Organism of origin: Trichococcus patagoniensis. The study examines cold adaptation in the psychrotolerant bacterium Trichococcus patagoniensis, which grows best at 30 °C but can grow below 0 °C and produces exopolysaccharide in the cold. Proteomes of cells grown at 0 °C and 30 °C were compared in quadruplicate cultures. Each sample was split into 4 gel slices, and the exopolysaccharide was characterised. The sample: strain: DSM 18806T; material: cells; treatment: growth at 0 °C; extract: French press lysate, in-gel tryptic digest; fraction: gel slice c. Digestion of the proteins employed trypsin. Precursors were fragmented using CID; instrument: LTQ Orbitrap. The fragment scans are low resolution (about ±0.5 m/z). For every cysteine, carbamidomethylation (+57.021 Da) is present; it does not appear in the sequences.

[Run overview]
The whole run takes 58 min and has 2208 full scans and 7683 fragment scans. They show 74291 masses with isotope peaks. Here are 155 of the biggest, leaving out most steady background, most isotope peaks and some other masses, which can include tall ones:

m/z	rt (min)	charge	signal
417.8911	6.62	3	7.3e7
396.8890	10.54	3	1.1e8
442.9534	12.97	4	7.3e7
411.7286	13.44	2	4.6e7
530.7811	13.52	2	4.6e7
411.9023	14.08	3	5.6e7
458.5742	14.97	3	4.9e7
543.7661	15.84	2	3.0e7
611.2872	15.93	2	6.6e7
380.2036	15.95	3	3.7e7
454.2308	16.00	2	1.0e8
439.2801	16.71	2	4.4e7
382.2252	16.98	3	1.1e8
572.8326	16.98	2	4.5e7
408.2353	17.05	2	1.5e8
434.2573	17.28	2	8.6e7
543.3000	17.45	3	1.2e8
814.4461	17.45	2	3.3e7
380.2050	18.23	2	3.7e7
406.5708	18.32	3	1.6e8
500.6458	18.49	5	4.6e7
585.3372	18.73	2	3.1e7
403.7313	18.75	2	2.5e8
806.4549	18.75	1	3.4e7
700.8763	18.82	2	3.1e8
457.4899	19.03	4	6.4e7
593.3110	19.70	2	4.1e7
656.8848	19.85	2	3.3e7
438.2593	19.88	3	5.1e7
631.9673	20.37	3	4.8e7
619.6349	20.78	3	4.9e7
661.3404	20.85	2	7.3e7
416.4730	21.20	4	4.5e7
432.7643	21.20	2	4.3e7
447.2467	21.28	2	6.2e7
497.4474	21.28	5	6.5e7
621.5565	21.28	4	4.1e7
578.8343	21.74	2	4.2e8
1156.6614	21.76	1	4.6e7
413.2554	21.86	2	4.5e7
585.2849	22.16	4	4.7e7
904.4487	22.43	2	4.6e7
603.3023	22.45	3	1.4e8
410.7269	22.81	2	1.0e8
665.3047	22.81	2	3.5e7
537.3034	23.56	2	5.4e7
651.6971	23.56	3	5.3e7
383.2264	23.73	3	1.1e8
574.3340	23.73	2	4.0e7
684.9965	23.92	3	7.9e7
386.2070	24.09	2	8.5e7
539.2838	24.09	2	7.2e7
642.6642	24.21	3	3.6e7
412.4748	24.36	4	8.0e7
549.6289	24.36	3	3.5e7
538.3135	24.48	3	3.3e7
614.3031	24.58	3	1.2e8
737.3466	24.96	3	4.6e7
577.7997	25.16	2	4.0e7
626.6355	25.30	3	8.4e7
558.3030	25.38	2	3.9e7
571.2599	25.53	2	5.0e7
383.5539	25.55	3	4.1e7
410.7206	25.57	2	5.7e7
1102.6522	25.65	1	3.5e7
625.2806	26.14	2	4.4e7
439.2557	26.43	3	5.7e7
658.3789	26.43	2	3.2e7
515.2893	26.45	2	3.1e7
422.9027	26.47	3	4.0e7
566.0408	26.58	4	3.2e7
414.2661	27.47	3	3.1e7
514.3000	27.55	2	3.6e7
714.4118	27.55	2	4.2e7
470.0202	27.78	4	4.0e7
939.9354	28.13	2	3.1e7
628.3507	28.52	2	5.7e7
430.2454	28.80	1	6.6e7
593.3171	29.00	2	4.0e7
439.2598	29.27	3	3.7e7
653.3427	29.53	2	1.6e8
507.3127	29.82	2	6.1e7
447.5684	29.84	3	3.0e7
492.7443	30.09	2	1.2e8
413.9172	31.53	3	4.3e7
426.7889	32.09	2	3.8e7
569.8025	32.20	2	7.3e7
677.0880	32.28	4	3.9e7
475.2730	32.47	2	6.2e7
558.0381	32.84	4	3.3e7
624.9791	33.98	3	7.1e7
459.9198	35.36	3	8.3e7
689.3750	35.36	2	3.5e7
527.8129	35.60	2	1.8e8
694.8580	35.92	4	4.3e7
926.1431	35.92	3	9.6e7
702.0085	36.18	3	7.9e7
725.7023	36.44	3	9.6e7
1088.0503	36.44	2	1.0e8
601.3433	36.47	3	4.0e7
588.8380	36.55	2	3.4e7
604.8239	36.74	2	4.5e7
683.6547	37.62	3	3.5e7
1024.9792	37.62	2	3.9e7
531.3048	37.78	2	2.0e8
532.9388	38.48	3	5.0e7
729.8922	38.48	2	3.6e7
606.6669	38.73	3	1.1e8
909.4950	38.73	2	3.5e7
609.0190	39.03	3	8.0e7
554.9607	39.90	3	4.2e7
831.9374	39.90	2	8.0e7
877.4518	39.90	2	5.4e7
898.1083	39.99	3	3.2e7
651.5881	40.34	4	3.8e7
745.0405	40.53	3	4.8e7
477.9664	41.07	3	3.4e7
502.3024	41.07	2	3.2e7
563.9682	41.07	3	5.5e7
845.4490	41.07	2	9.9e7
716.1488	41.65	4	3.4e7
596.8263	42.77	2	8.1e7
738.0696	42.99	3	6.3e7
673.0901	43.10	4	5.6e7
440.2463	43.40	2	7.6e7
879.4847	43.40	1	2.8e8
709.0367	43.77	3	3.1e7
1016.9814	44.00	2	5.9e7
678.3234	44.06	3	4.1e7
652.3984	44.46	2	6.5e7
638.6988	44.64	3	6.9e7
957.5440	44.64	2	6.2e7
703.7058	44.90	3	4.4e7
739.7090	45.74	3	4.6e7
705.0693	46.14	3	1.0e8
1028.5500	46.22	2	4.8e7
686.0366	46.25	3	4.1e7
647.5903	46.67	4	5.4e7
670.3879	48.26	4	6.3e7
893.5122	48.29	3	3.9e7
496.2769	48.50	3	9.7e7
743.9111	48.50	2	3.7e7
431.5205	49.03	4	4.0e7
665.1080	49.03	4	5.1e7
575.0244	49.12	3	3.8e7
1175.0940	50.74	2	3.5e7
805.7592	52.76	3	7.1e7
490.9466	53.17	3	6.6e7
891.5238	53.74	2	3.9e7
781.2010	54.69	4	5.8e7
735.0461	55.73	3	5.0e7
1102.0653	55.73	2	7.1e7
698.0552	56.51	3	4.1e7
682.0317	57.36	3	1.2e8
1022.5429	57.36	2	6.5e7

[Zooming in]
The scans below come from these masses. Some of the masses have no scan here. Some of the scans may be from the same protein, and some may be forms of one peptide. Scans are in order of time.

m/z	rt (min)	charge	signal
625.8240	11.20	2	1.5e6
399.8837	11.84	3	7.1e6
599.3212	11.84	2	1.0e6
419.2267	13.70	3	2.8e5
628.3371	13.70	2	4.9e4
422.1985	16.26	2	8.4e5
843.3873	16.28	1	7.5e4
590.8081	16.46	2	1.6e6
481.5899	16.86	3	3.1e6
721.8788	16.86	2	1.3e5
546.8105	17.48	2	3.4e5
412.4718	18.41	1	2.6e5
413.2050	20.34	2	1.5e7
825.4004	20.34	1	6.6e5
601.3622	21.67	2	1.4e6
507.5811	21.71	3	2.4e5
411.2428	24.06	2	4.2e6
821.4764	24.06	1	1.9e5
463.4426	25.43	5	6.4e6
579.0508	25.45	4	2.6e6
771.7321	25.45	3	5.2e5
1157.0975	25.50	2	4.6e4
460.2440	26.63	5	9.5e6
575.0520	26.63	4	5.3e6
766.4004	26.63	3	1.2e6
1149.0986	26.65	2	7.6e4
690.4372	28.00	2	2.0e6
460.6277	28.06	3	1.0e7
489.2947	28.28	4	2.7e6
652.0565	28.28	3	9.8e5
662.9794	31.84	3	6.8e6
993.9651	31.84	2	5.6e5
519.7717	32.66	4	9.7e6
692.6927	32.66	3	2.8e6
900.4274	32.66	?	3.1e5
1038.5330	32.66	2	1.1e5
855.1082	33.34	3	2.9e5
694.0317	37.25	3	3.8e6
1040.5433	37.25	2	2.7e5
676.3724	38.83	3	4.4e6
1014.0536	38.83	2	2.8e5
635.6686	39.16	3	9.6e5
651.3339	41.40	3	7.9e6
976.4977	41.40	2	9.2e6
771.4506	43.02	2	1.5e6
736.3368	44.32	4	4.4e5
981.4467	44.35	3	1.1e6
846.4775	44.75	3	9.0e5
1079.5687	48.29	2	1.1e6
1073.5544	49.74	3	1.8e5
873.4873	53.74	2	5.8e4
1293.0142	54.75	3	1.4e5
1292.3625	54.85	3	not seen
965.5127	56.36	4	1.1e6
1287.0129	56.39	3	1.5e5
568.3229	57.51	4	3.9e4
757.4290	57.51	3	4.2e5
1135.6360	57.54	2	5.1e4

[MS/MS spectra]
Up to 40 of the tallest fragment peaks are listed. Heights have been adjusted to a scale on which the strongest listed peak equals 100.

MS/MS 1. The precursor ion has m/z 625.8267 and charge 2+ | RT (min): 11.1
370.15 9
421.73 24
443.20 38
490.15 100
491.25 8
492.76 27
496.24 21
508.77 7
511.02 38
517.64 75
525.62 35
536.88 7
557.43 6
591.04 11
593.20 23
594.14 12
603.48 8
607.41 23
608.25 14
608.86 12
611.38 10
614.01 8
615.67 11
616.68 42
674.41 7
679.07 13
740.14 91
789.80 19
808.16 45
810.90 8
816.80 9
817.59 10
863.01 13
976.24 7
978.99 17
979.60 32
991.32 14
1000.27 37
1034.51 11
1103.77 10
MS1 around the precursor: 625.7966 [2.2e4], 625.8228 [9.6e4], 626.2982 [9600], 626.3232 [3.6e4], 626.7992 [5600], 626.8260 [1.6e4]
Suggested sequence: HIHSQMQEIK
Match confidence: 0.98
Close rivals: none
Source protein: GTPase HflX (hflX, A0A2T5IKH8)
Fragment matches: [(1000.27, "y8"), (557.43, "y9²⁺"), (991.32, "b8"), (496.24, "b8²⁺"), (370.15, "b3-H2O"), (616.68, "prec-H2O²⁺")]

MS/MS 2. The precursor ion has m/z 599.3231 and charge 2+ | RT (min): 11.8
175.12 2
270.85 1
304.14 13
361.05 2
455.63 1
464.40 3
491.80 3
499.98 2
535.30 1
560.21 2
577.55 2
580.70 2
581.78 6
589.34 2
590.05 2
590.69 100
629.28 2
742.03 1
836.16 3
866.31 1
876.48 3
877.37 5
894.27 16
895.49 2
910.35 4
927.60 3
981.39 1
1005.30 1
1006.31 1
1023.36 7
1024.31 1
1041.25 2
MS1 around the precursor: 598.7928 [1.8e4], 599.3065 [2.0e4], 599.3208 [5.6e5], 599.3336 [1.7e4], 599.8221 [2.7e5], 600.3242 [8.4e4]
Suggested sequence: QAAPALGREER
Match confidence: 0.99
Close rivals: none
Source protein: Cell division protein ZapA (C8U37_109130, A0A2T5IKL0)
Fragment matches: [(175.12, "y1"), (304.14, "y2"), (589.34, "y4"), (927.60, "y8"), (464.40, "y8²⁺"), (894.27, "b9"), (1023.36, "b10"), (910.35, "y8-NH3"), (876.48, "b9-H2O"), (877.37, "b9-NH3"), (590.69, "prec-H2O²⁺"), (1024.31, "b10 M+1")]

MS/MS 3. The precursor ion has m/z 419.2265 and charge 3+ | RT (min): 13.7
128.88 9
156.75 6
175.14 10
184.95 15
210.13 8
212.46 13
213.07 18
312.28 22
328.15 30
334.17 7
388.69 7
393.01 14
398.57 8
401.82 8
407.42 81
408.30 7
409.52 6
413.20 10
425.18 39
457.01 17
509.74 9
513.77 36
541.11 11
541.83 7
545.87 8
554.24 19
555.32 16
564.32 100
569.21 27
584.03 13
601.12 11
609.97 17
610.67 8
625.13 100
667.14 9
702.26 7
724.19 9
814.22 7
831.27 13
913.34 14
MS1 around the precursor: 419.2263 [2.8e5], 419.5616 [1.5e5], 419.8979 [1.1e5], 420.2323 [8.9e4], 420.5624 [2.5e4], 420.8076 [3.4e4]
Suggested sequence: KTLEETELHR
Match confidence: 0.99
Close rivals: none
Source protein: GTPase HflX (hflX, A0A2T5IKH8)
Fragment matches: [(175.14, "y1"), (312.28, "y2"), (156.75, "y2²⁺"), (425.18, "y3"), (554.24, "y4"), (328.15, "y5²⁺"), (393.01, "y6²⁺"), (913.34, "y7"), (457.01, "y7²⁺"), (513.77, "y8²⁺"), (564.32, "y9²⁺"), (601.12, "b5"), (702.26, "b6"), (831.27, "b7"), (541.11, "b9²⁺"), (814.22, "b7-NH3"), (213.07, "b2-NH3 or y3²⁺"), (407.42, "b7-H2O²⁺ or y3-H2O"), (413.20, "prec-H2O³⁺")]

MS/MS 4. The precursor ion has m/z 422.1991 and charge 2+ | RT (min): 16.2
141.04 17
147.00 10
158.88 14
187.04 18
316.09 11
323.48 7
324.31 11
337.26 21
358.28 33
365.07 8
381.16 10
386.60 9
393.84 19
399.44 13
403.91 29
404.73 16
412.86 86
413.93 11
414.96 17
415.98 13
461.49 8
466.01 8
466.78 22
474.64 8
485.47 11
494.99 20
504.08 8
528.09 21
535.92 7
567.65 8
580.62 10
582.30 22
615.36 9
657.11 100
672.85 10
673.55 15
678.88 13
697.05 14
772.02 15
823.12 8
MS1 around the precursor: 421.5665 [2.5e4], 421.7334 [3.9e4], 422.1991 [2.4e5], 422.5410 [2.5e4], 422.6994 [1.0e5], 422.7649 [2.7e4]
Suggested sequence: ADEFYAK
Match confidence: 0.98
Close rivals: none
Source protein: Uncharacterized protein (C8U37_10199, A0A2T5IR23)
Fragment matches: [(147.00, "y1"), (381.16, "y3"), (528.09, "y4"), (657.11, "y5"), (772.02, "y6"), (386.60, "y6²⁺"), (187.04, "b2"), (316.09, "b3"), (697.05, "b6"), (158.88, "a2"), (412.86, "prec-H2O²⁺")]

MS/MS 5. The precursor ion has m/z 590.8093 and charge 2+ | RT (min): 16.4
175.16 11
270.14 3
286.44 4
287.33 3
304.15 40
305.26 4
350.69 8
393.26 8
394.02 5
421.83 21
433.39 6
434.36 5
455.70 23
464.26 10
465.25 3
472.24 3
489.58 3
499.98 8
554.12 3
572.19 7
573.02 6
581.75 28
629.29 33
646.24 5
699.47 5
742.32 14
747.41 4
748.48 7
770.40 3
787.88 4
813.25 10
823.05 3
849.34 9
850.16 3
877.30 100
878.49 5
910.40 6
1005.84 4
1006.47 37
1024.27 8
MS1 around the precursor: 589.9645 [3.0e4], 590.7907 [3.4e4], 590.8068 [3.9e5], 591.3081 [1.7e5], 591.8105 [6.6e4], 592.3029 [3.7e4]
Relative to scan 2, the neutral mass is about 17.03 Da lighter. The peaks in common include that scan's y1, y2 and y8²⁺. Shifted by that mass: scan 2's b9 to 877.30, b10 to 1006.47.
Suggested sequence: [Gln->pyro-Glu]-QAAPALGREER
Match confidence: 0.99
Close rivals: none
Source protein: Cell division protein ZapA (C8U37_109130, A0A2T5IKL0)
Fragment matches: [(175.16, "y1"), (304.15, "y2"), (433.39, "y3"), (646.24, "y5"), (464.26, "y8²⁺"), (499.98, "y9²⁺"), (748.48, "b8"), (877.30, "b9"), (1006.47, "b10"), (572.19, "y4-NH3"), (629.29, "y5-NH3"), (742.32, "y6-NH3"), (813.25, "y7-NH3"), (910.40, "y8-NH3"), (849.34, "a9"), (455.70, "y8-H2O²⁺ or y8-NH3²⁺"), (581.75, "prec-H2O²⁺"), (878.49, "b9 M+1")]

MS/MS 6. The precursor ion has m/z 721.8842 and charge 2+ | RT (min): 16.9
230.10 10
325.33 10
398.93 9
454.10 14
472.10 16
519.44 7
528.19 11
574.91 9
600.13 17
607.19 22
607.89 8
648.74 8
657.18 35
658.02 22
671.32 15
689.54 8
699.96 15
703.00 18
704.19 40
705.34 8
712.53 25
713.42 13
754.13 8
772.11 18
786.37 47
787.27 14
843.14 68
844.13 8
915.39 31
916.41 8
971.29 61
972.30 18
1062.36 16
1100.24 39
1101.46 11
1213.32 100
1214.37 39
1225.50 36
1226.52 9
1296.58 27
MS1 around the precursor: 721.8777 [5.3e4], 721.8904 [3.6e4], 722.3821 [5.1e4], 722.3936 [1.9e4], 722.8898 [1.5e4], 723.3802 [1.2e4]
Relative to scan 4, the neutral mass is about 599.37 Da heavier. The peaks in common include scan 4's y4, y5 and y6. Moved by the same mass: that scan's b2 to 786.37 (b7 here), b3 to 915.39 (b8 here), b6 to 1296.58 (b11 here).
Suggested sequence: TKLEKADEFYAK
Match confidence: 0.99
Close rivals: none
Source protein: Uncharacterized protein (C8U37_10199, A0A2T5IR23)
Fragment matches: [(528.19, "y4"), (657.18, "y5"), (772.11, "y6"), (843.14, "y7"), (971.29, "y8"), (1100.24, "y9"), (1213.32, "y10"), (607.19, "y10²⁺"), (230.10, "b2"), (472.10, "b4"), (600.13, "b5"), (786.37, "b7"), (915.39, "b8"), (1062.36, "b9"), (1225.50, "b10"), (1296.58, "b11"), (648.74, "b11²⁺"), (754.13, "y6-H2O"), (454.10, "b4-H2O"), (671.32, "b6 or y11²⁺"), (712.53, "prec-H2O²⁺"), (787.27, "b7 M+1"), (844.13, "y7 M+1"), (916.41, "b8 M+1"), (972.30, "y8 M+1"), (1214.37, "y10 M+1"), (1226.52, "b10 M+1")]

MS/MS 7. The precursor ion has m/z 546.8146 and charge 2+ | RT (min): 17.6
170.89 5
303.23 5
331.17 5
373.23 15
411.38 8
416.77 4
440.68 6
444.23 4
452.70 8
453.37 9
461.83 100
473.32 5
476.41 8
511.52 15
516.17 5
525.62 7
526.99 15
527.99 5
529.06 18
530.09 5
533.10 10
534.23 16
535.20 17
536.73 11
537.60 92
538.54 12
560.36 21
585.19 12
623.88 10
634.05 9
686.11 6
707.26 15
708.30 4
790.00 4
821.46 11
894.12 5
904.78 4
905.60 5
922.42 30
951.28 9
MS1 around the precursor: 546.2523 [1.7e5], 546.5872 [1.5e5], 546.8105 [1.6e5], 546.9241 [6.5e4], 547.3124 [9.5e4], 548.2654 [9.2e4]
Suggested sequence: AVTNFSGIKR
Match confidence: 0.99
Close rivals: none
Source protein: Cell division protein ZapA (C8U37_109130, A0A2T5IKL0)
Fragment matches: [(303.23, "y2"), (473.32, "y4"), (560.36, "y5"), (707.26, "y6"), (821.46, "y7"), (411.38, "y7²⁺"), (922.42, "y8"), (461.83, "y8²⁺"), (511.52, "y9²⁺"), (170.89, "b2"), (533.10, "b5"), (452.70, "y8-H2O²⁺"), (516.17, "b5-NH3"), (537.60, "prec-H2O²⁺"), (708.30, "y6 M+1")]

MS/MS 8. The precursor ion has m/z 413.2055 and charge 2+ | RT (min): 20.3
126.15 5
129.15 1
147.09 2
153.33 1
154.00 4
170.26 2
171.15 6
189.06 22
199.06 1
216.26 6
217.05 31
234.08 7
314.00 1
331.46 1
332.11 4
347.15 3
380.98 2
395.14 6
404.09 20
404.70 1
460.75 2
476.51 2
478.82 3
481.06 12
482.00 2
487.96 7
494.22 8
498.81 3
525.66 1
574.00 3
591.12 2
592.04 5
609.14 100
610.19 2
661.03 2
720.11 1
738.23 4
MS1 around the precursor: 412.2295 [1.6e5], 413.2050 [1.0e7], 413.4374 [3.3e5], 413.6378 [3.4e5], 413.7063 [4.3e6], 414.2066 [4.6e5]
Suggested sequence: SEDFLSK
Match confidence: 0.99
Close rivals: none
Source protein: Dihydroorotase (pyrC, A0A2T5IL28)
Fragment matches: [(234.08, "y2"), (347.15, "y3"), (494.22, "y4"), (609.14, "y5"), (738.23, "y6"), (217.05, "b2"), (332.11, "b3"), (189.06, "a2"), (404.09, "prec-H2O²⁺"), (610.19, "y5 M+1")]

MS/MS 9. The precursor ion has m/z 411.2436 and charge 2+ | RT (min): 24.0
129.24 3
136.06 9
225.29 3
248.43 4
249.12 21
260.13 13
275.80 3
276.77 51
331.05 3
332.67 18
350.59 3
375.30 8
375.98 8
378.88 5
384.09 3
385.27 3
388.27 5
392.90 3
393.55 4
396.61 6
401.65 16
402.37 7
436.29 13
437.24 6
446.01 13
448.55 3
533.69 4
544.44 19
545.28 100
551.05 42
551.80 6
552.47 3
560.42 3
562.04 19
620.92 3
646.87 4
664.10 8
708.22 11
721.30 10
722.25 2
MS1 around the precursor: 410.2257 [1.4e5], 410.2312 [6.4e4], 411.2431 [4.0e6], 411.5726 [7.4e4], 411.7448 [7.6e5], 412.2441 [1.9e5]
Suggested sequence: LYVADLK
Match confidence: 0.99
Close rivals: none
Source protein: Argininosuccinate synthase (argG, A0A2T5IMJ8)
Fragment matches: [(260.13, "y2"), (446.01, "y4"), (545.28, "y5"), (708.22, "y6"), (276.77, "b2"), (375.98, "b3"), (562.04, "b5"), (249.12, "a2"), (136.06, "immonium Y")]

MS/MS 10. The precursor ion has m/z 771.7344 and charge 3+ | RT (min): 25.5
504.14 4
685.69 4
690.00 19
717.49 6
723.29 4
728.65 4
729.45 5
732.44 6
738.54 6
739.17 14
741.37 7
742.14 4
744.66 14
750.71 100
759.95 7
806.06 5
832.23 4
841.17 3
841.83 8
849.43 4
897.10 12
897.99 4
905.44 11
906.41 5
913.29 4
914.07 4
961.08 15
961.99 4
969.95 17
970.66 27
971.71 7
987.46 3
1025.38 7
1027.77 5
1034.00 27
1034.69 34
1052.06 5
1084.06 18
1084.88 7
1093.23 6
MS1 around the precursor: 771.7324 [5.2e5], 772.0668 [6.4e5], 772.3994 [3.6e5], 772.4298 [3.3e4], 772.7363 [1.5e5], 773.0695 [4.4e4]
Suggested sequence: VM[Oxidation]KEQAEGQATHEELKDLLK
Match confidence: 0.99
Close rivals: none
Source protein: Argininosuccinate synthase (argG, A0A2T5IMJ8)
Fragment matches: [(729.45, "y6"), (987.46, "y8"), (741.37, "y13²⁺"), (806.06, "y14²⁺"), (905.44, "y16²⁺"), (969.95, "y17²⁺"), (1034.00, "y18²⁺"), (690.00, "y18³⁺"), (504.14, "b4"), (849.43, "b15²⁺"), (1084.06, "b19²⁺"), (961.08, "y17-H2O²⁺")]

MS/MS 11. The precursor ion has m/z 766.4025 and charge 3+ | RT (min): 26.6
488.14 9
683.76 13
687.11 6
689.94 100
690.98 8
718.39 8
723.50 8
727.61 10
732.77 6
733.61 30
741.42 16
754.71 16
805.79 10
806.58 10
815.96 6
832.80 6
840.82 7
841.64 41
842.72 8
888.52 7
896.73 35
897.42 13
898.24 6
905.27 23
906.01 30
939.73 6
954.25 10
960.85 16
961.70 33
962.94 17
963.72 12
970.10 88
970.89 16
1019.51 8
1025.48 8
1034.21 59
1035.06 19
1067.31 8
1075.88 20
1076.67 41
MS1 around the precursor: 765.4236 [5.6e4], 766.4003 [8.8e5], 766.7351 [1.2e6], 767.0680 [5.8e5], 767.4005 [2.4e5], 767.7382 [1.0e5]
Relative to scan 10, the neutral mass is about 16.00 Da lighter. The peaks in common include scan 10's y13²⁺, y14²⁺, y17²⁺, y18²⁺ and y18³⁺. Shifted by that mass, divided by the ion's charge: that scan's b19²⁺ to 1075.88.
Suggested sequence: VMKEQAEGQATHEELKDLLK
Match confidence: 0.99
Close rivals: none
Source protein: Argininosuccinate synthase (argG, A0A2T5IMJ8)
Fragment matches: [(741.42, "y13²⁺"), (805.79, "y14²⁺"), (970.10, "y17²⁺"), (1034.21, "y18²⁺"), (689.94, "y18³⁺"), (733.61, "y19³⁺"), (1019.51, "b18²⁺"), (1075.88, "b19²⁺"), (488.14, "b4 or y4"), (841.64, "y15²⁺ or b15²⁺"), (896.73, "b16-H2O²⁺ or y16-H2O²⁺"), (905.27, "b16²⁺ or y16²⁺")]

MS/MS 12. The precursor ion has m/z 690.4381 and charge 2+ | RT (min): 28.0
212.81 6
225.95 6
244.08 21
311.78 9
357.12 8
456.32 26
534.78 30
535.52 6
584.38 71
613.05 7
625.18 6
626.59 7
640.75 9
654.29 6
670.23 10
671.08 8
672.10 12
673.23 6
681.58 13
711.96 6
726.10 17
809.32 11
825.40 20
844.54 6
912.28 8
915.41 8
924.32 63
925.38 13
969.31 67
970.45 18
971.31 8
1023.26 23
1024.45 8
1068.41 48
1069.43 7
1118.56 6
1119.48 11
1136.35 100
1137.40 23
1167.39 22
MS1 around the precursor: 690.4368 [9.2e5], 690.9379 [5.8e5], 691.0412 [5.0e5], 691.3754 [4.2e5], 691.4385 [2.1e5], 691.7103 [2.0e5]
Suggested sequence: VLVVGNKVDVLPK
Match confidence: 0.99
Close rivals: none
Source protein: Uncharacterized protein (C8U37_10199, A0A2T5IR23)
Fragment matches: [(244.08, "y2"), (357.12, "y3"), (670.23, "y6"), (912.28, "y8"), (969.31, "y9"), (1068.41, "y10"), (534.78, "y10²⁺"), (1167.39, "y11"), (584.38, "y11²⁺"), (640.75, "y12²⁺"), (212.81, "b2"), (311.78, "b3"), (809.32, "b8"), (924.32, "b9"), (1023.26, "b10"), (1136.35, "b11"), (225.95, "y2-H2O"), (1118.56, "b11-H2O"), (1119.48, "b11-NH3"), (456.32, "y4 or y8²⁺"), (925.38, "b9 M+1"), (970.45, "y9 M+1"), (1024.45, "b10 M+1"), (1069.43, "y10 M+1"), (1137.40, "b11 M+1")]

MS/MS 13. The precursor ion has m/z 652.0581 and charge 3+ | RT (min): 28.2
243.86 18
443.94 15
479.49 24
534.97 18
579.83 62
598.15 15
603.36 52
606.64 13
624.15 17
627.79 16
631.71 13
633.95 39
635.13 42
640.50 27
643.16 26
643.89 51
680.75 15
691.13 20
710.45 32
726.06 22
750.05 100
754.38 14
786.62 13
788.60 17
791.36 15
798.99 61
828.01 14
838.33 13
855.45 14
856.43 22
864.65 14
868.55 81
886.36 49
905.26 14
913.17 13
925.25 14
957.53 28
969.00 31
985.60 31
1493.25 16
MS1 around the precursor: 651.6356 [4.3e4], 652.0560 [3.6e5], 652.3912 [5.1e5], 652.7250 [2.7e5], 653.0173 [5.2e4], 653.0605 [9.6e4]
Against scan 12, the neutral mass is about 574.29 Da heavier. Shared peaks include that scan's y2 and y10²⁺. Moved by the same mass: scan 12's b3 to 886.36 (b9 here).
Suggested sequence: FAGGNKVLVVGNKVDVLPK
Match confidence: 0.99
Close rivals: none
Source protein: Uncharacterized protein (C8U37_10199, A0A2T5IR23)
Fragment matches: [(243.86, "y2"), (534.97, "y10²⁺"), (754.38, "y14²⁺"), (868.55, "y17²⁺"), (579.83, "y17³⁺"), (886.36, "b9"), (443.94, "b9²⁺"), (985.60, "b10"), (643.16, "b13²⁺"), (750.05, "b15²⁺"), (856.43, "b17²⁺"), (633.95, "b13-H2O²⁺"), (603.36, "y18³⁺ or b18³⁺")]

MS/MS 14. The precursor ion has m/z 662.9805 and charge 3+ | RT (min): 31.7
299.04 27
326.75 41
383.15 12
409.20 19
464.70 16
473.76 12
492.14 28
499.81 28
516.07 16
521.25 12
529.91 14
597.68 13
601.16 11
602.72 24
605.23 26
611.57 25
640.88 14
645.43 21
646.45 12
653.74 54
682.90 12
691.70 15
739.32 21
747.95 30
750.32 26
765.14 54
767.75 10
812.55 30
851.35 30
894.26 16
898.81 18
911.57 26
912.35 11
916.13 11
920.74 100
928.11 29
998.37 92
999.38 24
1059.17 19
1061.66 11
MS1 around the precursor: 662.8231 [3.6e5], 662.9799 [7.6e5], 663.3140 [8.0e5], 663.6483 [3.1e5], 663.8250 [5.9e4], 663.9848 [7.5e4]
Suggested sequence: TKEELTEDLYCIGCGAK
Match confidence: 0.99
Close rivals: none
Source protein: Uncharacterized protein (C8U37_10199, A0A2T5IR23)
Fragment matches: [(492.14, "y5"), (605.23, "y6"), (765.14, "y7"), (383.15, "y7²⁺"), (928.11, "y8"), (750.32, "y13²⁺"), (601.16, "b5"), (473.76, "b8²⁺"), (1059.17, "b9"), (611.57, "b10²⁺"), (691.70, "b11²⁺"), (747.95, "b12²⁺"), (920.74, "b16²⁺"), (602.72, "b10-H2O²⁺"), (739.32, "b12-H2O²⁺"), (767.75, "b13-H2O²⁺"), (464.70, "y8²⁺ or b8-H2O²⁺"), (521.25, "y9²⁺ or b9-H2O²⁺")]

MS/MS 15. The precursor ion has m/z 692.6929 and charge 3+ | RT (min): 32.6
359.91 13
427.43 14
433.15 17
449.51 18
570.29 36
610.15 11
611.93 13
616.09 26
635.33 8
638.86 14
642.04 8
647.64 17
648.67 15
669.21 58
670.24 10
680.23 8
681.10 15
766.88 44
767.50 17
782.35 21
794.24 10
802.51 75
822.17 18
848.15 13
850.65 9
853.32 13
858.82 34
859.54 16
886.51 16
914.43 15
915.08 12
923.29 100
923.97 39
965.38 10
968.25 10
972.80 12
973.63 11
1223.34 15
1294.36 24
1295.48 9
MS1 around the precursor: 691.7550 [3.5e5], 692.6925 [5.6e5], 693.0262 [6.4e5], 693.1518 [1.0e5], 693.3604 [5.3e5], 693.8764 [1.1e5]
Suggested sequence: MVEIAHLENADAIVHGATGK
Match confidence: 0.99
Close rivals: none
Source protein: Argininosuccinate synthase (argG, A0A2T5IMJ8)
Fragment matches: [(433.15, "y5"), (570.29, "y6"), (669.21, "y7"), (782.35, "y8"), (853.32, "y9"), (427.43, "y9²⁺"), (968.25, "y10"), (642.04, "y13²⁺"), (766.88, "y15²⁺"), (802.51, "y16²⁺"), (858.82, "y17²⁺"), (923.97, "y18²⁺"), (616.09, "y18³⁺"), (972.80, "y19²⁺"), (359.91, "b3"), (681.10, "b6"), (794.24, "b7"), (1223.34, "b11"), (1294.36, "b12"), (647.64, "b12²⁺"), (822.17, "b15²⁺"), (886.51, "b17²⁺"), (965.38, "b19²⁺"), (914.43, "y18-H2O²⁺"), (638.86, "b12-H2O²⁺"), (670.24, "y7 M+1"), (1295.48, "b12 M+1")]

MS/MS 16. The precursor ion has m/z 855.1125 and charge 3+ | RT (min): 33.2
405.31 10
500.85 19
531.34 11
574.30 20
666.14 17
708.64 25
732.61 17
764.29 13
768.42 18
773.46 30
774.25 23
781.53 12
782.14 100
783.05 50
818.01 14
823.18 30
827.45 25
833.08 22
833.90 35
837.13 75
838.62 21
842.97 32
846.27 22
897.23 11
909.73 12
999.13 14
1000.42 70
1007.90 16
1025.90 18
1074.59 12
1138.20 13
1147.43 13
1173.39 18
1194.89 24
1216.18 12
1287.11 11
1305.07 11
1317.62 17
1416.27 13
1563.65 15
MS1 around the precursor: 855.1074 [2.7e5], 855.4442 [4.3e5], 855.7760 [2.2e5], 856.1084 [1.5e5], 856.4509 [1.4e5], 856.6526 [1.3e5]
Suggested sequence: AATGNKEDVITTSQFPGTTLDQIR
Match confidence: 0.90
Close rivals: none
Source protein: Uncharacterized protein (C8U37_10199, A0A2T5IR23)
Fragment matches: [(531.34, "y4"), (846.27, "y7"), (1000.42, "y9"), (1147.43, "y10"), (574.30, "y10²⁺"), (732.61, "y13²⁺"), (708.64, "b14²⁺"), (1563.65, "b15"), (782.14, "b15²⁺"), (909.73, "b18²⁺"), (1074.59, "b21²⁺"), (1194.89, "b23²⁺"), (773.46, "b15-H2O²⁺"), (1007.90, "b20-H2O²⁺")]

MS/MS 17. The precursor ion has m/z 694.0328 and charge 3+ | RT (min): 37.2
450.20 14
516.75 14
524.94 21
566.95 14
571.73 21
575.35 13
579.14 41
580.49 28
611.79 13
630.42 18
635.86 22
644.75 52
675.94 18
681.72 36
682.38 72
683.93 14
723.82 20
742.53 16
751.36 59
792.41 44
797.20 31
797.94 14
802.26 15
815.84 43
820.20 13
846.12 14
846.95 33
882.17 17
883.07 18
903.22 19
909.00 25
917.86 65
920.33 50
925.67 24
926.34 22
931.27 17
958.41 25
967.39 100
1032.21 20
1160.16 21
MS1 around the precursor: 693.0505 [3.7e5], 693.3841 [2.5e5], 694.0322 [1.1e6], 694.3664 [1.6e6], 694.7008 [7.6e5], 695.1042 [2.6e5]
Suggested sequence: KALGAFVDETQQNVEGFVK
Match confidence: 0.99
Close rivals: none
Source protein: Argininosuccinate synthase (argG, A0A2T5IMJ8)
Fragment matches: [(450.20, "y4"), (579.14, "y5"), (792.41, "y7"), (920.33, "y8"), (524.94, "y9²⁺"), (575.35, "y10²⁺"), (820.20, "y14²⁺"), (802.26, "b8"), (931.27, "b9"), (1032.21, "b10"), (516.75, "b10²⁺"), (644.75, "b12²⁺"), (751.36, "b14²⁺"), (815.84, "b15²⁺"), (917.86, "b17²⁺"), (967.39, "b18²⁺"), (571.73, "b11-H2O²⁺"), (635.86, "b12-H2O²⁺"), (909.00, "b17-H2O²⁺"), (958.41, "b18-H2O²⁺")]

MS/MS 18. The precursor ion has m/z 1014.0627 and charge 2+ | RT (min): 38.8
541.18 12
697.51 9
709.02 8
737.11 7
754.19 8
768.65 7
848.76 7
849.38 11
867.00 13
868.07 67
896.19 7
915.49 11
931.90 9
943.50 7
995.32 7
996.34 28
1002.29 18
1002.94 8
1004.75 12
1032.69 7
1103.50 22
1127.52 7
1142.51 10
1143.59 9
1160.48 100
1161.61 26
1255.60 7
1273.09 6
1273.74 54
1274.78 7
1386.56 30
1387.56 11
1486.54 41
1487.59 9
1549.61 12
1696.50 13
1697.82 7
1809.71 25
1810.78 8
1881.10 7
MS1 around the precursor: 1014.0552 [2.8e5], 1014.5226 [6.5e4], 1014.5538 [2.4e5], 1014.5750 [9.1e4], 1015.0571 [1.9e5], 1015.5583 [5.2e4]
Suggested sequence: YEGQYLLGTSFARPIIAK
Match confidence: 0.99
Close rivals: none
Source protein: Argininosuccinate synthase (argG, A0A2T5IMJ8)
Fragment matches: [(541.18, "y5"), (697.51, "y6"), (915.49, "y8"), (1002.29, "y9"), (1103.50, "y10"), (1160.48, "y11"), (1273.74, "y12"), (1386.56, "y13"), (1549.61, "y14"), (868.07, "y16²⁺"), (754.19, "b6"), (867.00, "b7"), (1486.54, "b13"), (1696.50, "b15"), (848.76, "b15²⁺"), (1809.71, "b16"), (1142.51, "y11-H2O"), (1255.60, "y12-H2O"), (737.11, "b6-NH3"), (849.38, "b7-H2O"), (896.19, "a8"), (1004.75, "prec-H2O²⁺"), (1143.59, "y11-H2O M+1"), (1161.61, "y11 M+1"), (1274.78, "y12 M+1"), (1387.56, "y13 M+1"), (1487.59, "b13 M+1"), (1810.78, "b16 M+1")]

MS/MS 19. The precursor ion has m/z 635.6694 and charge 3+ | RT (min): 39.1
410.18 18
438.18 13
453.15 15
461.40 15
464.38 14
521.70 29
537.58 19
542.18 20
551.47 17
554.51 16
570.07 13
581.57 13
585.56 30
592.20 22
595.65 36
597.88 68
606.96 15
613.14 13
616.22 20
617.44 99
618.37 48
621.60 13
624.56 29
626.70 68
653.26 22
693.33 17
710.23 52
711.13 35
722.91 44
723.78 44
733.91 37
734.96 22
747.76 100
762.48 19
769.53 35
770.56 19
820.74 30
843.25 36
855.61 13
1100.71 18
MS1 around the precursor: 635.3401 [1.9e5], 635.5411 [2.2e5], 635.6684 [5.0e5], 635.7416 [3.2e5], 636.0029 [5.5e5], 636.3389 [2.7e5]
Suggested sequence: HASEVFQIGLIGYTNAGK
Match confidence: 0.60
Close rivals: none
Source protein: GTPase HflX (hflX, A0A2T5IKH8), if the peptide is right
Fragment matches: [(653.26, "y6"), (710.23, "y7"), (542.18, "b10²⁺"), (626.70, "b12²⁺"), (693.33, "y7-NH3")]

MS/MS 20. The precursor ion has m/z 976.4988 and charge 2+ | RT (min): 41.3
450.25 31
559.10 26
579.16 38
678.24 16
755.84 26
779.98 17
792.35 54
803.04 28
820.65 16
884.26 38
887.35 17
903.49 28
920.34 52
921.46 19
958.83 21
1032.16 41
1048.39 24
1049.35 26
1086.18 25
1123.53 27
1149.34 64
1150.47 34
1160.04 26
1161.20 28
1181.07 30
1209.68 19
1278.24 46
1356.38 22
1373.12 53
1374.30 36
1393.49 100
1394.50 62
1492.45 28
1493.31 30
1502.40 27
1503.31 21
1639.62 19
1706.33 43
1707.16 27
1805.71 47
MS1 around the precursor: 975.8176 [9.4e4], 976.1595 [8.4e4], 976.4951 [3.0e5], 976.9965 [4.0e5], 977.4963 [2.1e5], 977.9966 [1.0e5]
Compared with scan 17, the neutral mass is about 128.09 Da lighter. Recurring here: scan 17's y4, y5, y7, y8 and y14²⁺. Shifted by that mass: that scan's b9 to 803.04 (b8 here).
Suggested sequence: ALGAFVDETQQNVEGFVK
Match confidence: 0.99
Close rivals: none
Source protein: Argininosuccinate synthase (argG, A0A2T5IMJ8)
Fragment matches: [(450.25, "y4"), (579.16, "y5"), (678.24, "y6"), (792.35, "y7"), (920.34, "y8"), (1048.39, "y9"), (1149.34, "y10"), (1278.24, "y11"), (1393.49, "y12"), (1492.45, "y13"), (1639.62, "y14"), (820.65, "y14²⁺"), (884.26, "y16²⁺"), (559.10, "b6"), (803.04, "b8"), (1032.16, "b10"), (1502.40, "b14"), (1805.71, "b17"), (1356.38, "b13-NH3"), (921.46, "y8 M+1"), (1150.47, "y10 M+1"), (1394.50, "y12 M+1"), (1503.31, "b14 M+1")]

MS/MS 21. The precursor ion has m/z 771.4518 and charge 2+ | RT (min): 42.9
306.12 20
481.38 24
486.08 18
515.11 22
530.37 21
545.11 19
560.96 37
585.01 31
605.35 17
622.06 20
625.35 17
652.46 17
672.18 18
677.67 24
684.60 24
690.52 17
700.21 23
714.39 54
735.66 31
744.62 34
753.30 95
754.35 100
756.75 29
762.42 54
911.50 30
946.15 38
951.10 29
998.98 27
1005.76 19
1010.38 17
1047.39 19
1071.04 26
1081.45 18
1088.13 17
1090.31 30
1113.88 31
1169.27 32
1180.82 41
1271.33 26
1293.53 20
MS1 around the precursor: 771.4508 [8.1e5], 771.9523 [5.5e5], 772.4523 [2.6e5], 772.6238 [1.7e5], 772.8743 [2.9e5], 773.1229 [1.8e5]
Suggested sequence: not identified

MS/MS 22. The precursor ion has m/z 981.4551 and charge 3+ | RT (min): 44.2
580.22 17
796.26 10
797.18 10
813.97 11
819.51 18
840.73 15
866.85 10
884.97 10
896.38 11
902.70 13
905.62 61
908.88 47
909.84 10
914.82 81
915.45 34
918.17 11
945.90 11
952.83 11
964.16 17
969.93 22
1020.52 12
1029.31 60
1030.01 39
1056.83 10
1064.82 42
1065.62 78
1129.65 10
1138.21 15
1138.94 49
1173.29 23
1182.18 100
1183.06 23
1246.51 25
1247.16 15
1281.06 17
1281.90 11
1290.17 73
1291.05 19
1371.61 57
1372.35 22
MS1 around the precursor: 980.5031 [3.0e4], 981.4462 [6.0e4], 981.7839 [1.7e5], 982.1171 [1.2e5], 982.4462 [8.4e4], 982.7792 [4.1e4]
Suggested sequence: SLYSESFATFESDDVYNHTDAAGFIR
Match confidence: 0.90
Close rivals: none
Source protein: Argininosuccinate synthase (argG, A0A2T5IMJ8)
Fragment matches: [(840.73, "y15²⁺"), (905.62, "y16²⁺"), (1029.31, "y18²⁺"), (1064.82, "y19²⁺"), (1138.94, "y20²⁺"), (1182.18, "y21²⁺"), (1290.17, "y23²⁺"), (1371.61, "y24²⁺"), (914.82, "y24³⁺"), (952.83, "y25³⁺"), (580.22, "b5"), (1020.52, "y18-H2O²⁺"), (1129.65, "y20-H2O²⁺"), (796.26, "b7-H2O"), (1246.51, "y22²⁺ or y11-H2O")]

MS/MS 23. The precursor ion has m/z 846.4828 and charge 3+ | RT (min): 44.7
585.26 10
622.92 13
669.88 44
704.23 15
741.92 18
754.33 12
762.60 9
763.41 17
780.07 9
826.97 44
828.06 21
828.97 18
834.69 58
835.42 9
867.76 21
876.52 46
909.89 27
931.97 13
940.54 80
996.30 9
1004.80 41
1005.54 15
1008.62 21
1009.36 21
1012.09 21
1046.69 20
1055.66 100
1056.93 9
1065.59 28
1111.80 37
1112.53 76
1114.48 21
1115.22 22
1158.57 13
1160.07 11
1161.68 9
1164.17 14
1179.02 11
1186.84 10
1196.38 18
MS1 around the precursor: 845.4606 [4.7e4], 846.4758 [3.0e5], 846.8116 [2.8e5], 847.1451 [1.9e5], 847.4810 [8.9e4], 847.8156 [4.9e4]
Suggested sequence: QWLTEQVQSVGLRPVDVVLVSGK
Match confidence: 0.99
Close rivals: none
Source protein: Uncharacterized protein (C8U37_10199, A0A2T5IR23)
Fragment matches: [(669.88, "y13²⁺"), (826.97, "y16²⁺"), (876.52, "y17²⁺"), (940.54, "y18²⁺"), (1004.80, "y19²⁺"), (1055.66, "y20²⁺"), (704.23, "y20³⁺"), (1112.53, "y21²⁺"), (741.92, "y21³⁺"), (1065.59, "b19-H2O²⁺"), (1115.22, "b20-H2O²⁺"), (763.41, "b13²⁺ or y15²⁺"), (1196.38, "b22²⁺ or y22-H2O²⁺")]

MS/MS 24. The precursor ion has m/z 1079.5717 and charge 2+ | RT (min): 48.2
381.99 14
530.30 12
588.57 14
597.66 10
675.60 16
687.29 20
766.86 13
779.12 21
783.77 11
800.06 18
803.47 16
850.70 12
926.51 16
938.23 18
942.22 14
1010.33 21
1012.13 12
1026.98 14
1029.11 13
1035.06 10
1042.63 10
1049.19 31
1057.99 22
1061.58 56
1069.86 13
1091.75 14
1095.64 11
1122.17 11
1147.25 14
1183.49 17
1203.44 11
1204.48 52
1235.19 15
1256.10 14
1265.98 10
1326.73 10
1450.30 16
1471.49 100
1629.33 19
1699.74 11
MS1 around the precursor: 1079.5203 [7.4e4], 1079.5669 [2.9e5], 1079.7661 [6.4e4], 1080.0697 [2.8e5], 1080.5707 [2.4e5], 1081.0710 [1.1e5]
Suggested sequence: SEELDLPGILSVTESTQIAR
Match confidence: 0.90
Close rivals: none
Source protein: Dihydroorotase (pyrC, A0A2T5IL28)
Fragment matches: [(588.57, "y5"), (675.60, "y6"), (1091.75, "y10"), (1204.48, "y11"), (1471.49, "y14"), (1699.74, "y16"), (850.70, "y16²⁺"), (687.29, "b6"), (926.51, "a9"), (1326.73, "a13")]

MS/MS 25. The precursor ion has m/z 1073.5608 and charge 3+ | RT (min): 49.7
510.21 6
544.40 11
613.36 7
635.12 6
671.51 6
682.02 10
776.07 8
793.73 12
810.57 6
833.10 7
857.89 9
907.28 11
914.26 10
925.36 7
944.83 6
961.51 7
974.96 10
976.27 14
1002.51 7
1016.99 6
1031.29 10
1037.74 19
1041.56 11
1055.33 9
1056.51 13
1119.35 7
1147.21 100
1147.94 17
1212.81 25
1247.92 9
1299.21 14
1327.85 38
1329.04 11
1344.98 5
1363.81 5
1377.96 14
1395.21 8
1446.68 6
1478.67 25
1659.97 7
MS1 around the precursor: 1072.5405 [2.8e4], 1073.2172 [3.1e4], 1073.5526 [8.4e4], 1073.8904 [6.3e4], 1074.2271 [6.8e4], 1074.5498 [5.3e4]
Suggested sequence: GGFTTVCAMPNLNPVPDTADKFAAIQQLIK isolated at M+1
Match confidence: 0.90
Close rivals: none
Source protein: Dihydroorotase (pyrC, A0A2T5IL28)
Fragment matches: [(1446.68, "y13"), (1041.56, "y19²⁺"), (1147.21, "y21²⁺"), (1212.81, "y22²⁺"), (1247.92, "y23²⁺"), (1377.96, "y25²⁺"), (1478.67, "y27²⁺"), (925.36, "b9"), (1363.81, "b13"), (976.27, "y18-H2O²⁺"), (907.28, "b9-H2O"), (1119.35, "b11-NH3"), (1327.85, "y24²⁺ or y12-H2O")]

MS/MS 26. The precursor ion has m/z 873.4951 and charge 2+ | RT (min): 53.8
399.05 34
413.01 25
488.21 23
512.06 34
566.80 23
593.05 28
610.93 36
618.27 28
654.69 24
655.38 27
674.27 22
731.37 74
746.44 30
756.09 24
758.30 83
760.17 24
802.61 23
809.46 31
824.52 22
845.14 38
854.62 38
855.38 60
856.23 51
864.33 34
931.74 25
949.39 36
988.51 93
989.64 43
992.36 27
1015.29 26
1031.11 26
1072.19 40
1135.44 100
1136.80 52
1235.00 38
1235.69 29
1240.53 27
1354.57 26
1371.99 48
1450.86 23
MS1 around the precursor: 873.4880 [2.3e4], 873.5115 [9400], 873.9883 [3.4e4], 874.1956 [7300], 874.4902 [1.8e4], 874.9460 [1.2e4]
Suggested sequence: VPSDIVFSGLGWITVR
Match confidence: 0.90
Close rivals: none
Source protein: Uncharacterized protein (C8U37_10199, A0A2T5IR23)
Fragment matches: [(488.21, "y4"), (674.27, "y5"), (731.37, "y6"), (988.51, "y9"), (1135.44, "y10"), (618.27, "y11²⁺"), (399.05, "b4"), (512.06, "b5"), (758.30, "b7"), (845.14, "b8"), (1015.29, "b10"), (593.05, "b6-H2O"), (1240.53, "b12-H2O"), (864.33, "prec-H2O²⁺"), (989.64, "y9 M+1")]

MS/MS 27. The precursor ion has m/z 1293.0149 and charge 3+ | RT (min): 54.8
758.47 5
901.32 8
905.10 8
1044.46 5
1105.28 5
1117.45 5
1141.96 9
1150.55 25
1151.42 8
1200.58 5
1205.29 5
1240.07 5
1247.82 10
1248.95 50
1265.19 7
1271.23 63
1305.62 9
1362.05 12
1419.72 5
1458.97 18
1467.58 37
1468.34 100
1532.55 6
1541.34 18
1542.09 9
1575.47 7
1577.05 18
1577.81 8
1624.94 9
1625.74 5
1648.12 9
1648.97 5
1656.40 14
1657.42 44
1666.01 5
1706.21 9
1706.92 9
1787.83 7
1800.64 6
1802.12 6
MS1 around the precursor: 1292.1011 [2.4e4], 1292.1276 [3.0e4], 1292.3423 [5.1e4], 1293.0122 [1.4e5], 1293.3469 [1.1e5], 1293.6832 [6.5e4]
Suggested sequence: GGFTTVCAM[Oxidation]PNLNPVPDTADKFAAIQQLIKDTAIIK isolated at M+2
Match confidence: 0.75
Close rivals: GGFTTVCAM[Oxidation]PN[Deamidated]LNPVPDTADKFAAIQQLIKDTAIIK isolated at M+1, probability 0.10
Deamidation and a 13C precursor both add about 1 Da.
Source protein: Dihydroorotase (pyrC, A0A2T5IL28)
Fragment matches (best match): [(901.32, "y8"), (1800.64, "y16"), (1044.46, "y19²⁺"), (1150.55, "y21²⁺"), (1200.58, "y22²⁺"), (1248.95, "y23²⁺"), (1305.62, "y24²⁺"), (1362.05, "y25²⁺"), (1419.72, "y26²⁺"), (1467.58, "y27²⁺"), (1541.34, "y28²⁺"), (1577.05, "y29²⁺"), (1706.21, "y31²⁺"), (1205.29, "y33³⁺"), (1265.19, "b12"), (1575.47, "b15"), (1787.83, "b17"), (1666.01, "b31²⁺"), (1141.96, "y21-NH3²⁺ or y21-H2O²⁺"), (1458.97, "y27-H2O²⁺ or y27-NH3²⁺"), (1648.12, "y30-NH3²⁺ or y30-H2O²⁺")]

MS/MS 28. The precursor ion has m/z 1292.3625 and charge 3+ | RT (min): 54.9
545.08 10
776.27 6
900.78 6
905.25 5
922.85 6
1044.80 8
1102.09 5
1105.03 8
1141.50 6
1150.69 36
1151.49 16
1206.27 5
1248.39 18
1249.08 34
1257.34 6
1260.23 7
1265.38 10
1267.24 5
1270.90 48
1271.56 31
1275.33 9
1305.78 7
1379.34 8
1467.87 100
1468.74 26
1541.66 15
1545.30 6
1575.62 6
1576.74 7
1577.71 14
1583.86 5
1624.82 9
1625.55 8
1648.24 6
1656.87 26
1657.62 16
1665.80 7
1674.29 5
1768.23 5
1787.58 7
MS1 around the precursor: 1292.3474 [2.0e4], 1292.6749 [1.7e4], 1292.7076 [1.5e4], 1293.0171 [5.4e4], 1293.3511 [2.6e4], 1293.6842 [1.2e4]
Suggested sequence: GGFTTVCAM[Oxidation]PNLNPVPDTADKFAAIQQLIKDTAIIK
Match confidence: 0.90
Close rivals: none
Source protein: Dihydroorotase (pyrC, A0A2T5IL28)
Fragment matches: [(545.08, "y5"), (1270.90, "y11"), (900.78, "y16²⁺"), (1044.80, "y19²⁺"), (1150.69, "y21²⁺"), (1249.08, "y23²⁺"), (1305.78, "y24²⁺"), (1467.87, "y27²⁺"), (1541.66, "y28²⁺"), (1576.74, "y29²⁺"), (1265.38, "b12"), (1379.34, "b13"), (1575.62, "b15"), (1787.58, "b17"), (1665.80, "b31²⁺"), (1141.50, "y21-H2O²⁺"), (776.27, "b8-H2O"), (1656.87, "y30²⁺ or b31-H2O²⁺")]

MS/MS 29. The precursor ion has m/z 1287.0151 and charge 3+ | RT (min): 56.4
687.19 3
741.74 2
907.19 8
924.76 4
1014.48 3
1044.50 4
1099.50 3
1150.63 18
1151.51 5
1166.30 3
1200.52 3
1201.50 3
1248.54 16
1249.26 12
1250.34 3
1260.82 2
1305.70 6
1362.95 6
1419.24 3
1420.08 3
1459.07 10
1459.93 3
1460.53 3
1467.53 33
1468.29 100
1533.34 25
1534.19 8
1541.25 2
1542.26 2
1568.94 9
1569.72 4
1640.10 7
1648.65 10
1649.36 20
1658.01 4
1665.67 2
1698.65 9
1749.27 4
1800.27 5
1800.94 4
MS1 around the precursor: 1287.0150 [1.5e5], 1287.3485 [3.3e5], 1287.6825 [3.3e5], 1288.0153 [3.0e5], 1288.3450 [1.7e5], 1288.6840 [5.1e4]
Against scan 28, the neutral mass is about 16.04 Da lighter. The peaks in common include that scan's y19²⁺, y21²⁺, y24²⁺ and y27²⁺. Moved by the same mass, divided by the ion's charge: scan 28's b31²⁺ to 1658.01, y28²⁺ to 1533.34, y29²⁺ to 1568.94.
Suggested sequence: GGFTTVCAMPNLNPVPDTADKFAAIQQLIKDTAIIK
Match confidence: 0.90
Close rivals: none
Source protein: Dihydroorotase (pyrC, A0A2T5IL28)
Fragment matches: [(1014.48, "y9"), (1044.50, "y19²⁺"), (1150.63, "y21²⁺"), (1248.54, "y23²⁺"), (1305.70, "y24²⁺"), (1419.24, "y26²⁺"), (1468.29, "y27²⁺"), (1533.34, "y28²⁺"), (1568.94, "y29²⁺"), (1698.65, "y31²⁺"), (1749.27, "y32²⁺"), (1460.53, "b14"), (1658.01, "b31²⁺"), (1800.27, "b34²⁺"), (1459.07, "y27-H2O²⁺"), (1648.65, "y30²⁺ or b31-H2O²⁺")]

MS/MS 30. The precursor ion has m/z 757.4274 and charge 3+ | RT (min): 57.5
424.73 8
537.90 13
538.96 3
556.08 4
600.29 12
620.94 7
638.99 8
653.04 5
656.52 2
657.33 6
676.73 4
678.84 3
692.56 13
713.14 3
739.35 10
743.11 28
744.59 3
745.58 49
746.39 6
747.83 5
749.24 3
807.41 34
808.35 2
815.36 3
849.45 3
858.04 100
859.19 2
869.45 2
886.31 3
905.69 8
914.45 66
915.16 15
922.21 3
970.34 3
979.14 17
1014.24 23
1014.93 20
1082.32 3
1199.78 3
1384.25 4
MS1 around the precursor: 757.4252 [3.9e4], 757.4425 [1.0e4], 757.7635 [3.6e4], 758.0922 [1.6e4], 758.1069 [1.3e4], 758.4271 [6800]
Suggested sequence: ELAELTETALGEVVGILTQKR
Match confidence: 0.99
Close rivals: none
Source protein: GTPase HflX (hflX, A0A2T5IKH8)
Fragment matches: [(815.36, "y7"), (1199.78, "y11"), (600.29, "y11²⁺"), (692.56, "y13²⁺"), (743.11, "y14²⁺"), (807.41, "y15²⁺"), (858.04, "y16²⁺"), (979.14, "y18²⁺"), (653.04, "y18³⁺"), (1014.24, "y19²⁺"), (676.73, "y19³⁺"), (657.33, "b6"), (678.84, "b13²⁺"), (905.69, "y17-H2O²⁺"), (869.45, "b8-H2O"), (747.83, "b15-H2O²⁺"), (914.45, "y8 or y17²⁺")]

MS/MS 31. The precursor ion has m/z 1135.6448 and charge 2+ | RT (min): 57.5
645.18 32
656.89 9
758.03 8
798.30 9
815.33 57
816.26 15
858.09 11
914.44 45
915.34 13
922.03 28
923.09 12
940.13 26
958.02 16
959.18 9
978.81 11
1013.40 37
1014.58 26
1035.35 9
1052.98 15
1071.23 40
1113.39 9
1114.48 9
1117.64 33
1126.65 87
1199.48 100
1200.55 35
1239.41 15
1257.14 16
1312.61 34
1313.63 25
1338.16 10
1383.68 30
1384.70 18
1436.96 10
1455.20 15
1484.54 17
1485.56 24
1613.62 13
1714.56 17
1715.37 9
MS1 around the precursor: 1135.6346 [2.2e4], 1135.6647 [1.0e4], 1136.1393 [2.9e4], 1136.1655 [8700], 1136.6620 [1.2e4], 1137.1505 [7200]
The same neutral mass as scan 30, in a different charge state and at about the same time. The peaks in common include scan 30's y7, y11, y16²⁺ and y18²⁺.
Suggested sequence: ELAELTETALGEVVGILTQKR
Match confidence: 0.99
Close rivals: none
Source protein: GTPase HflX (hflX, A0A2T5IKH8)
Fragment matches: [(645.18, "y5"), (815.33, "y7"), (914.44, "y8"), (1013.40, "y9"), (1199.48, "y11"), (1312.61, "y12"), (1383.68, "y13"), (1484.54, "y14"), (1613.62, "y15"), (1714.56, "y16"), (858.09, "y16²⁺"), (978.81, "y18²⁺"), (958.02, "b9"), (940.13, "b9-H2O"), (1239.41, "b12-H2O"), (656.89, "y12²⁺ or b6"), (758.03, "y6 or a7"), (798.30, "y7-NH3 or y15-H2O²⁺"), (1071.23, "b10 or y20²⁺"), (1126.65, "prec-H2O²⁺"), (816.26, "y7 M+1"), (915.34, "y8 M+1"), (959.18, "b9 M+1"), (1200.55, "y11 M+1"), (1313.63, "y12 M+1"), (1384.70, "y13 M+1"), (1715.37, "y16 M+1")]

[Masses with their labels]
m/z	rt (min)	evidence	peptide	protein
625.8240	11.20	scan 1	HIHSQMQEIK	hflX
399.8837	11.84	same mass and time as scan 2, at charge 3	QAAPALGREER	Cell division protein ZapA (A0A2T5IKL0)
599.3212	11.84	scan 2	QAAPALGREER	Cell division protein ZapA (A0A2T5IKL0)
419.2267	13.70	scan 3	KTLEETELHR	hflX
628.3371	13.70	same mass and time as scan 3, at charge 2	KTLEETELHR	hflX
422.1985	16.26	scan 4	ADEFYAK	Uncharacterized protein (A0A2T5IR23)
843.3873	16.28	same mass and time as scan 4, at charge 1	ADEFYAK	Uncharacterized protein (A0A2T5IR23)
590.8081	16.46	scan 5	[Gln->pyro-Glu]-QAAPALGREER	Cell division protein ZapA (A0A2T5IKL0)
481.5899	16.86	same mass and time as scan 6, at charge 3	TKLEKADEFYAK	Uncharacterized protein (A0A2T5IR23)
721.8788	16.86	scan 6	TKLEKADEFYAK	Uncharacterized protein (A0A2T5IR23)
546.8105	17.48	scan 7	AVTNFSGIKR	Cell division protein ZapA (A0A2T5IKL0)
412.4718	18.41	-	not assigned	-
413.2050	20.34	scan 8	SEDFLSK	pyrC
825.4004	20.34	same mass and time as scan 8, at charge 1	SEDFLSK	pyrC
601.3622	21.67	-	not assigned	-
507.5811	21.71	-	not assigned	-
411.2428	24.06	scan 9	LYVADLK	argG
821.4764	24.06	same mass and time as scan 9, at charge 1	LYVADLK	argG
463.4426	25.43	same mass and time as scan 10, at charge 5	VM[Oxidation]KEQAEGQATHEELKDLLK	argG
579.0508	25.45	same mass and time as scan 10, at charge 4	VM[Oxidation]KEQAEGQATHEELKDLLK	argG
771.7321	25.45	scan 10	VM[Oxidation]KEQAEGQATHEELKDLLK	argG
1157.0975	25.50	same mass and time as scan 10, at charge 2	VM[Oxidation]KEQAEGQATHEELKDLLK	argG
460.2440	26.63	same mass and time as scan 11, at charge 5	VMKEQAEGQATHEELKDLLK	argG
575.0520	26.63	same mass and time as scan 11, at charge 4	VMKEQAEGQATHEELKDLLK	argG
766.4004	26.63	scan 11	VMKEQAEGQATHEELKDLLK	argG
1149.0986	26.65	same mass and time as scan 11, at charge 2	VMKEQAEGQATHEELKDLLK	argG
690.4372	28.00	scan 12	VLVVGNKVDVLPK	Uncharacterized protein (A0A2T5IR23)
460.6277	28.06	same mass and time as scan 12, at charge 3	VLVVGNKVDVLPK	Uncharacterized protein (A0A2T5IR23)
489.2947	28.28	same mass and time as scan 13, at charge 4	FAGGNKVLVVGNKVDVLPK	Uncharacterized protein (A0A2T5IR23)
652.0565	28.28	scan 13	FAGGNKVLVVGNKVDVLPK	Uncharacterized protein (A0A2T5IR23)
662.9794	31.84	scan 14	TKEELTEDLYCIGCGAK	Uncharacterized protein (A0A2T5IR23)
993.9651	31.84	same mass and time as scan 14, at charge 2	TKEELTEDLYCIGCGAK	Uncharacterized protein (A0A2T5IR23)
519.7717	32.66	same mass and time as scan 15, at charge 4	MVEIAHLENADAIVHGATGK	argG
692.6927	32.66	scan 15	MVEIAHLENADAIVHGATGK	argG
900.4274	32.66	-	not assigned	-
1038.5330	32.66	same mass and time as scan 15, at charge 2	MVEIAHLENADAIVHGATGK	argG
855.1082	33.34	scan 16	AATGNKEDVITTSQFPGTTLDQIR	Uncharacterized protein (A0A2T5IR23)
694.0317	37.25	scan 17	KALGAFVDETQQNVEGFVK	argG
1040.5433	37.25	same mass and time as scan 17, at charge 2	KALGAFVDETQQNVEGFVK	argG
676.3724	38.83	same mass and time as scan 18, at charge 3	YEGQYLLGTSFARPIIAK	argG
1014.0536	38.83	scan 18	YEGQYLLGTSFARPIIAK	argG
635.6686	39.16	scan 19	HASEVFQIGLIGYTNAGK (uncertain)	hflX, if the peptide is right
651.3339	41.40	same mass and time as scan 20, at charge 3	ALGAFVDETQQNVEGFVK	argG
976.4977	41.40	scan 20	ALGAFVDETQQNVEGFVK	argG
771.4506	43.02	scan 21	not assigned	-
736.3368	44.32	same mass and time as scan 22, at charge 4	SLYSESFATFESDDVYNHTDAAGFIR	argG
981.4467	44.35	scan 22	SLYSESFATFESDDVYNHTDAAGFIR	argG
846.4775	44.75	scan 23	QWLTEQVQSVGLRPVDVVLVSGK	Uncharacterized protein (A0A2T5IR23)
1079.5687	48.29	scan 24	SEELDLPGILSVTESTQIAR	pyrC
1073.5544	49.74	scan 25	GGFTTVCAMPNLNPVPDTADKFAAIQQLIK isolated at M+1	pyrC
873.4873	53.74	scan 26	VPSDIVFSGLGWITVR	Uncharacterized protein (A0A2T5IR23)
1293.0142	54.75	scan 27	GGFTTVCAM[Oxidation]PNLNPVPDTADKFAAIQQLIKDTAIIK isolated at M+2 (uncertain)	pyrC
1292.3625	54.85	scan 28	GGFTTVCAM[Oxidation]PNLNPVPDTADKFAAIQQLIKDTAIIK	pyrC
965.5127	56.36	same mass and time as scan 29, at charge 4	GGFTTVCAMPNLNPVPDTADKFAAIQQLIKDTAIIK	pyrC
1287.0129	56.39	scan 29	GGFTTVCAMPNLNPVPDTADKFAAIQQLIKDTAIIK	pyrC
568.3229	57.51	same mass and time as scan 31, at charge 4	ELAELTETALGEVVGILTQKR	hflX
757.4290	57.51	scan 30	ELAELTETALGEVVGILTQKR	hflX
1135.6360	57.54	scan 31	ELAELTETALGEVVGILTQKR	hflX

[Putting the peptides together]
- Scans 1, 3, 30 and 31: 3 peptides of GTPase HflX (hflX, A0A2T5IKH8). These scans cover residues 28-48 and 165-184 of its 419 residues. Scan 19 may belong here too.
- Scans 2, 5 and 7: 2 peptides of Cell division protein ZapA (C8U37_109130, A0A2T5IKL0). These scans cover residues 44-54 and 170-179 of its 262 residues.
- Scans 4, 6, 12, 13, 14, 16, 23 and 26: 8 peptides of Uncharacterized protein (C8U37_10199, A0A2T5IR23). These scans cover residues 2-18, 102-120, 129-151, 192-215, 298-309 and 338-353 of its 375 residues.
- Scans 8, 24, 25, 27, 28 and 29: 4 peptides of Dihydroorotase (pyrC, A0A2T5IL28). These scans cover residues 85-120, 198-217 and 391-397 of its 425 residues.
- Scans 9, 10, 11, 15, 17, 18, 20 and 22: 7 peptides of Argininosuccinate synthase (argG, A0A2T5IMJ8). These scans cover residues 64-70, 88-105, 107-126, 329-347, 365-390 and 400-419 of its 419 residues.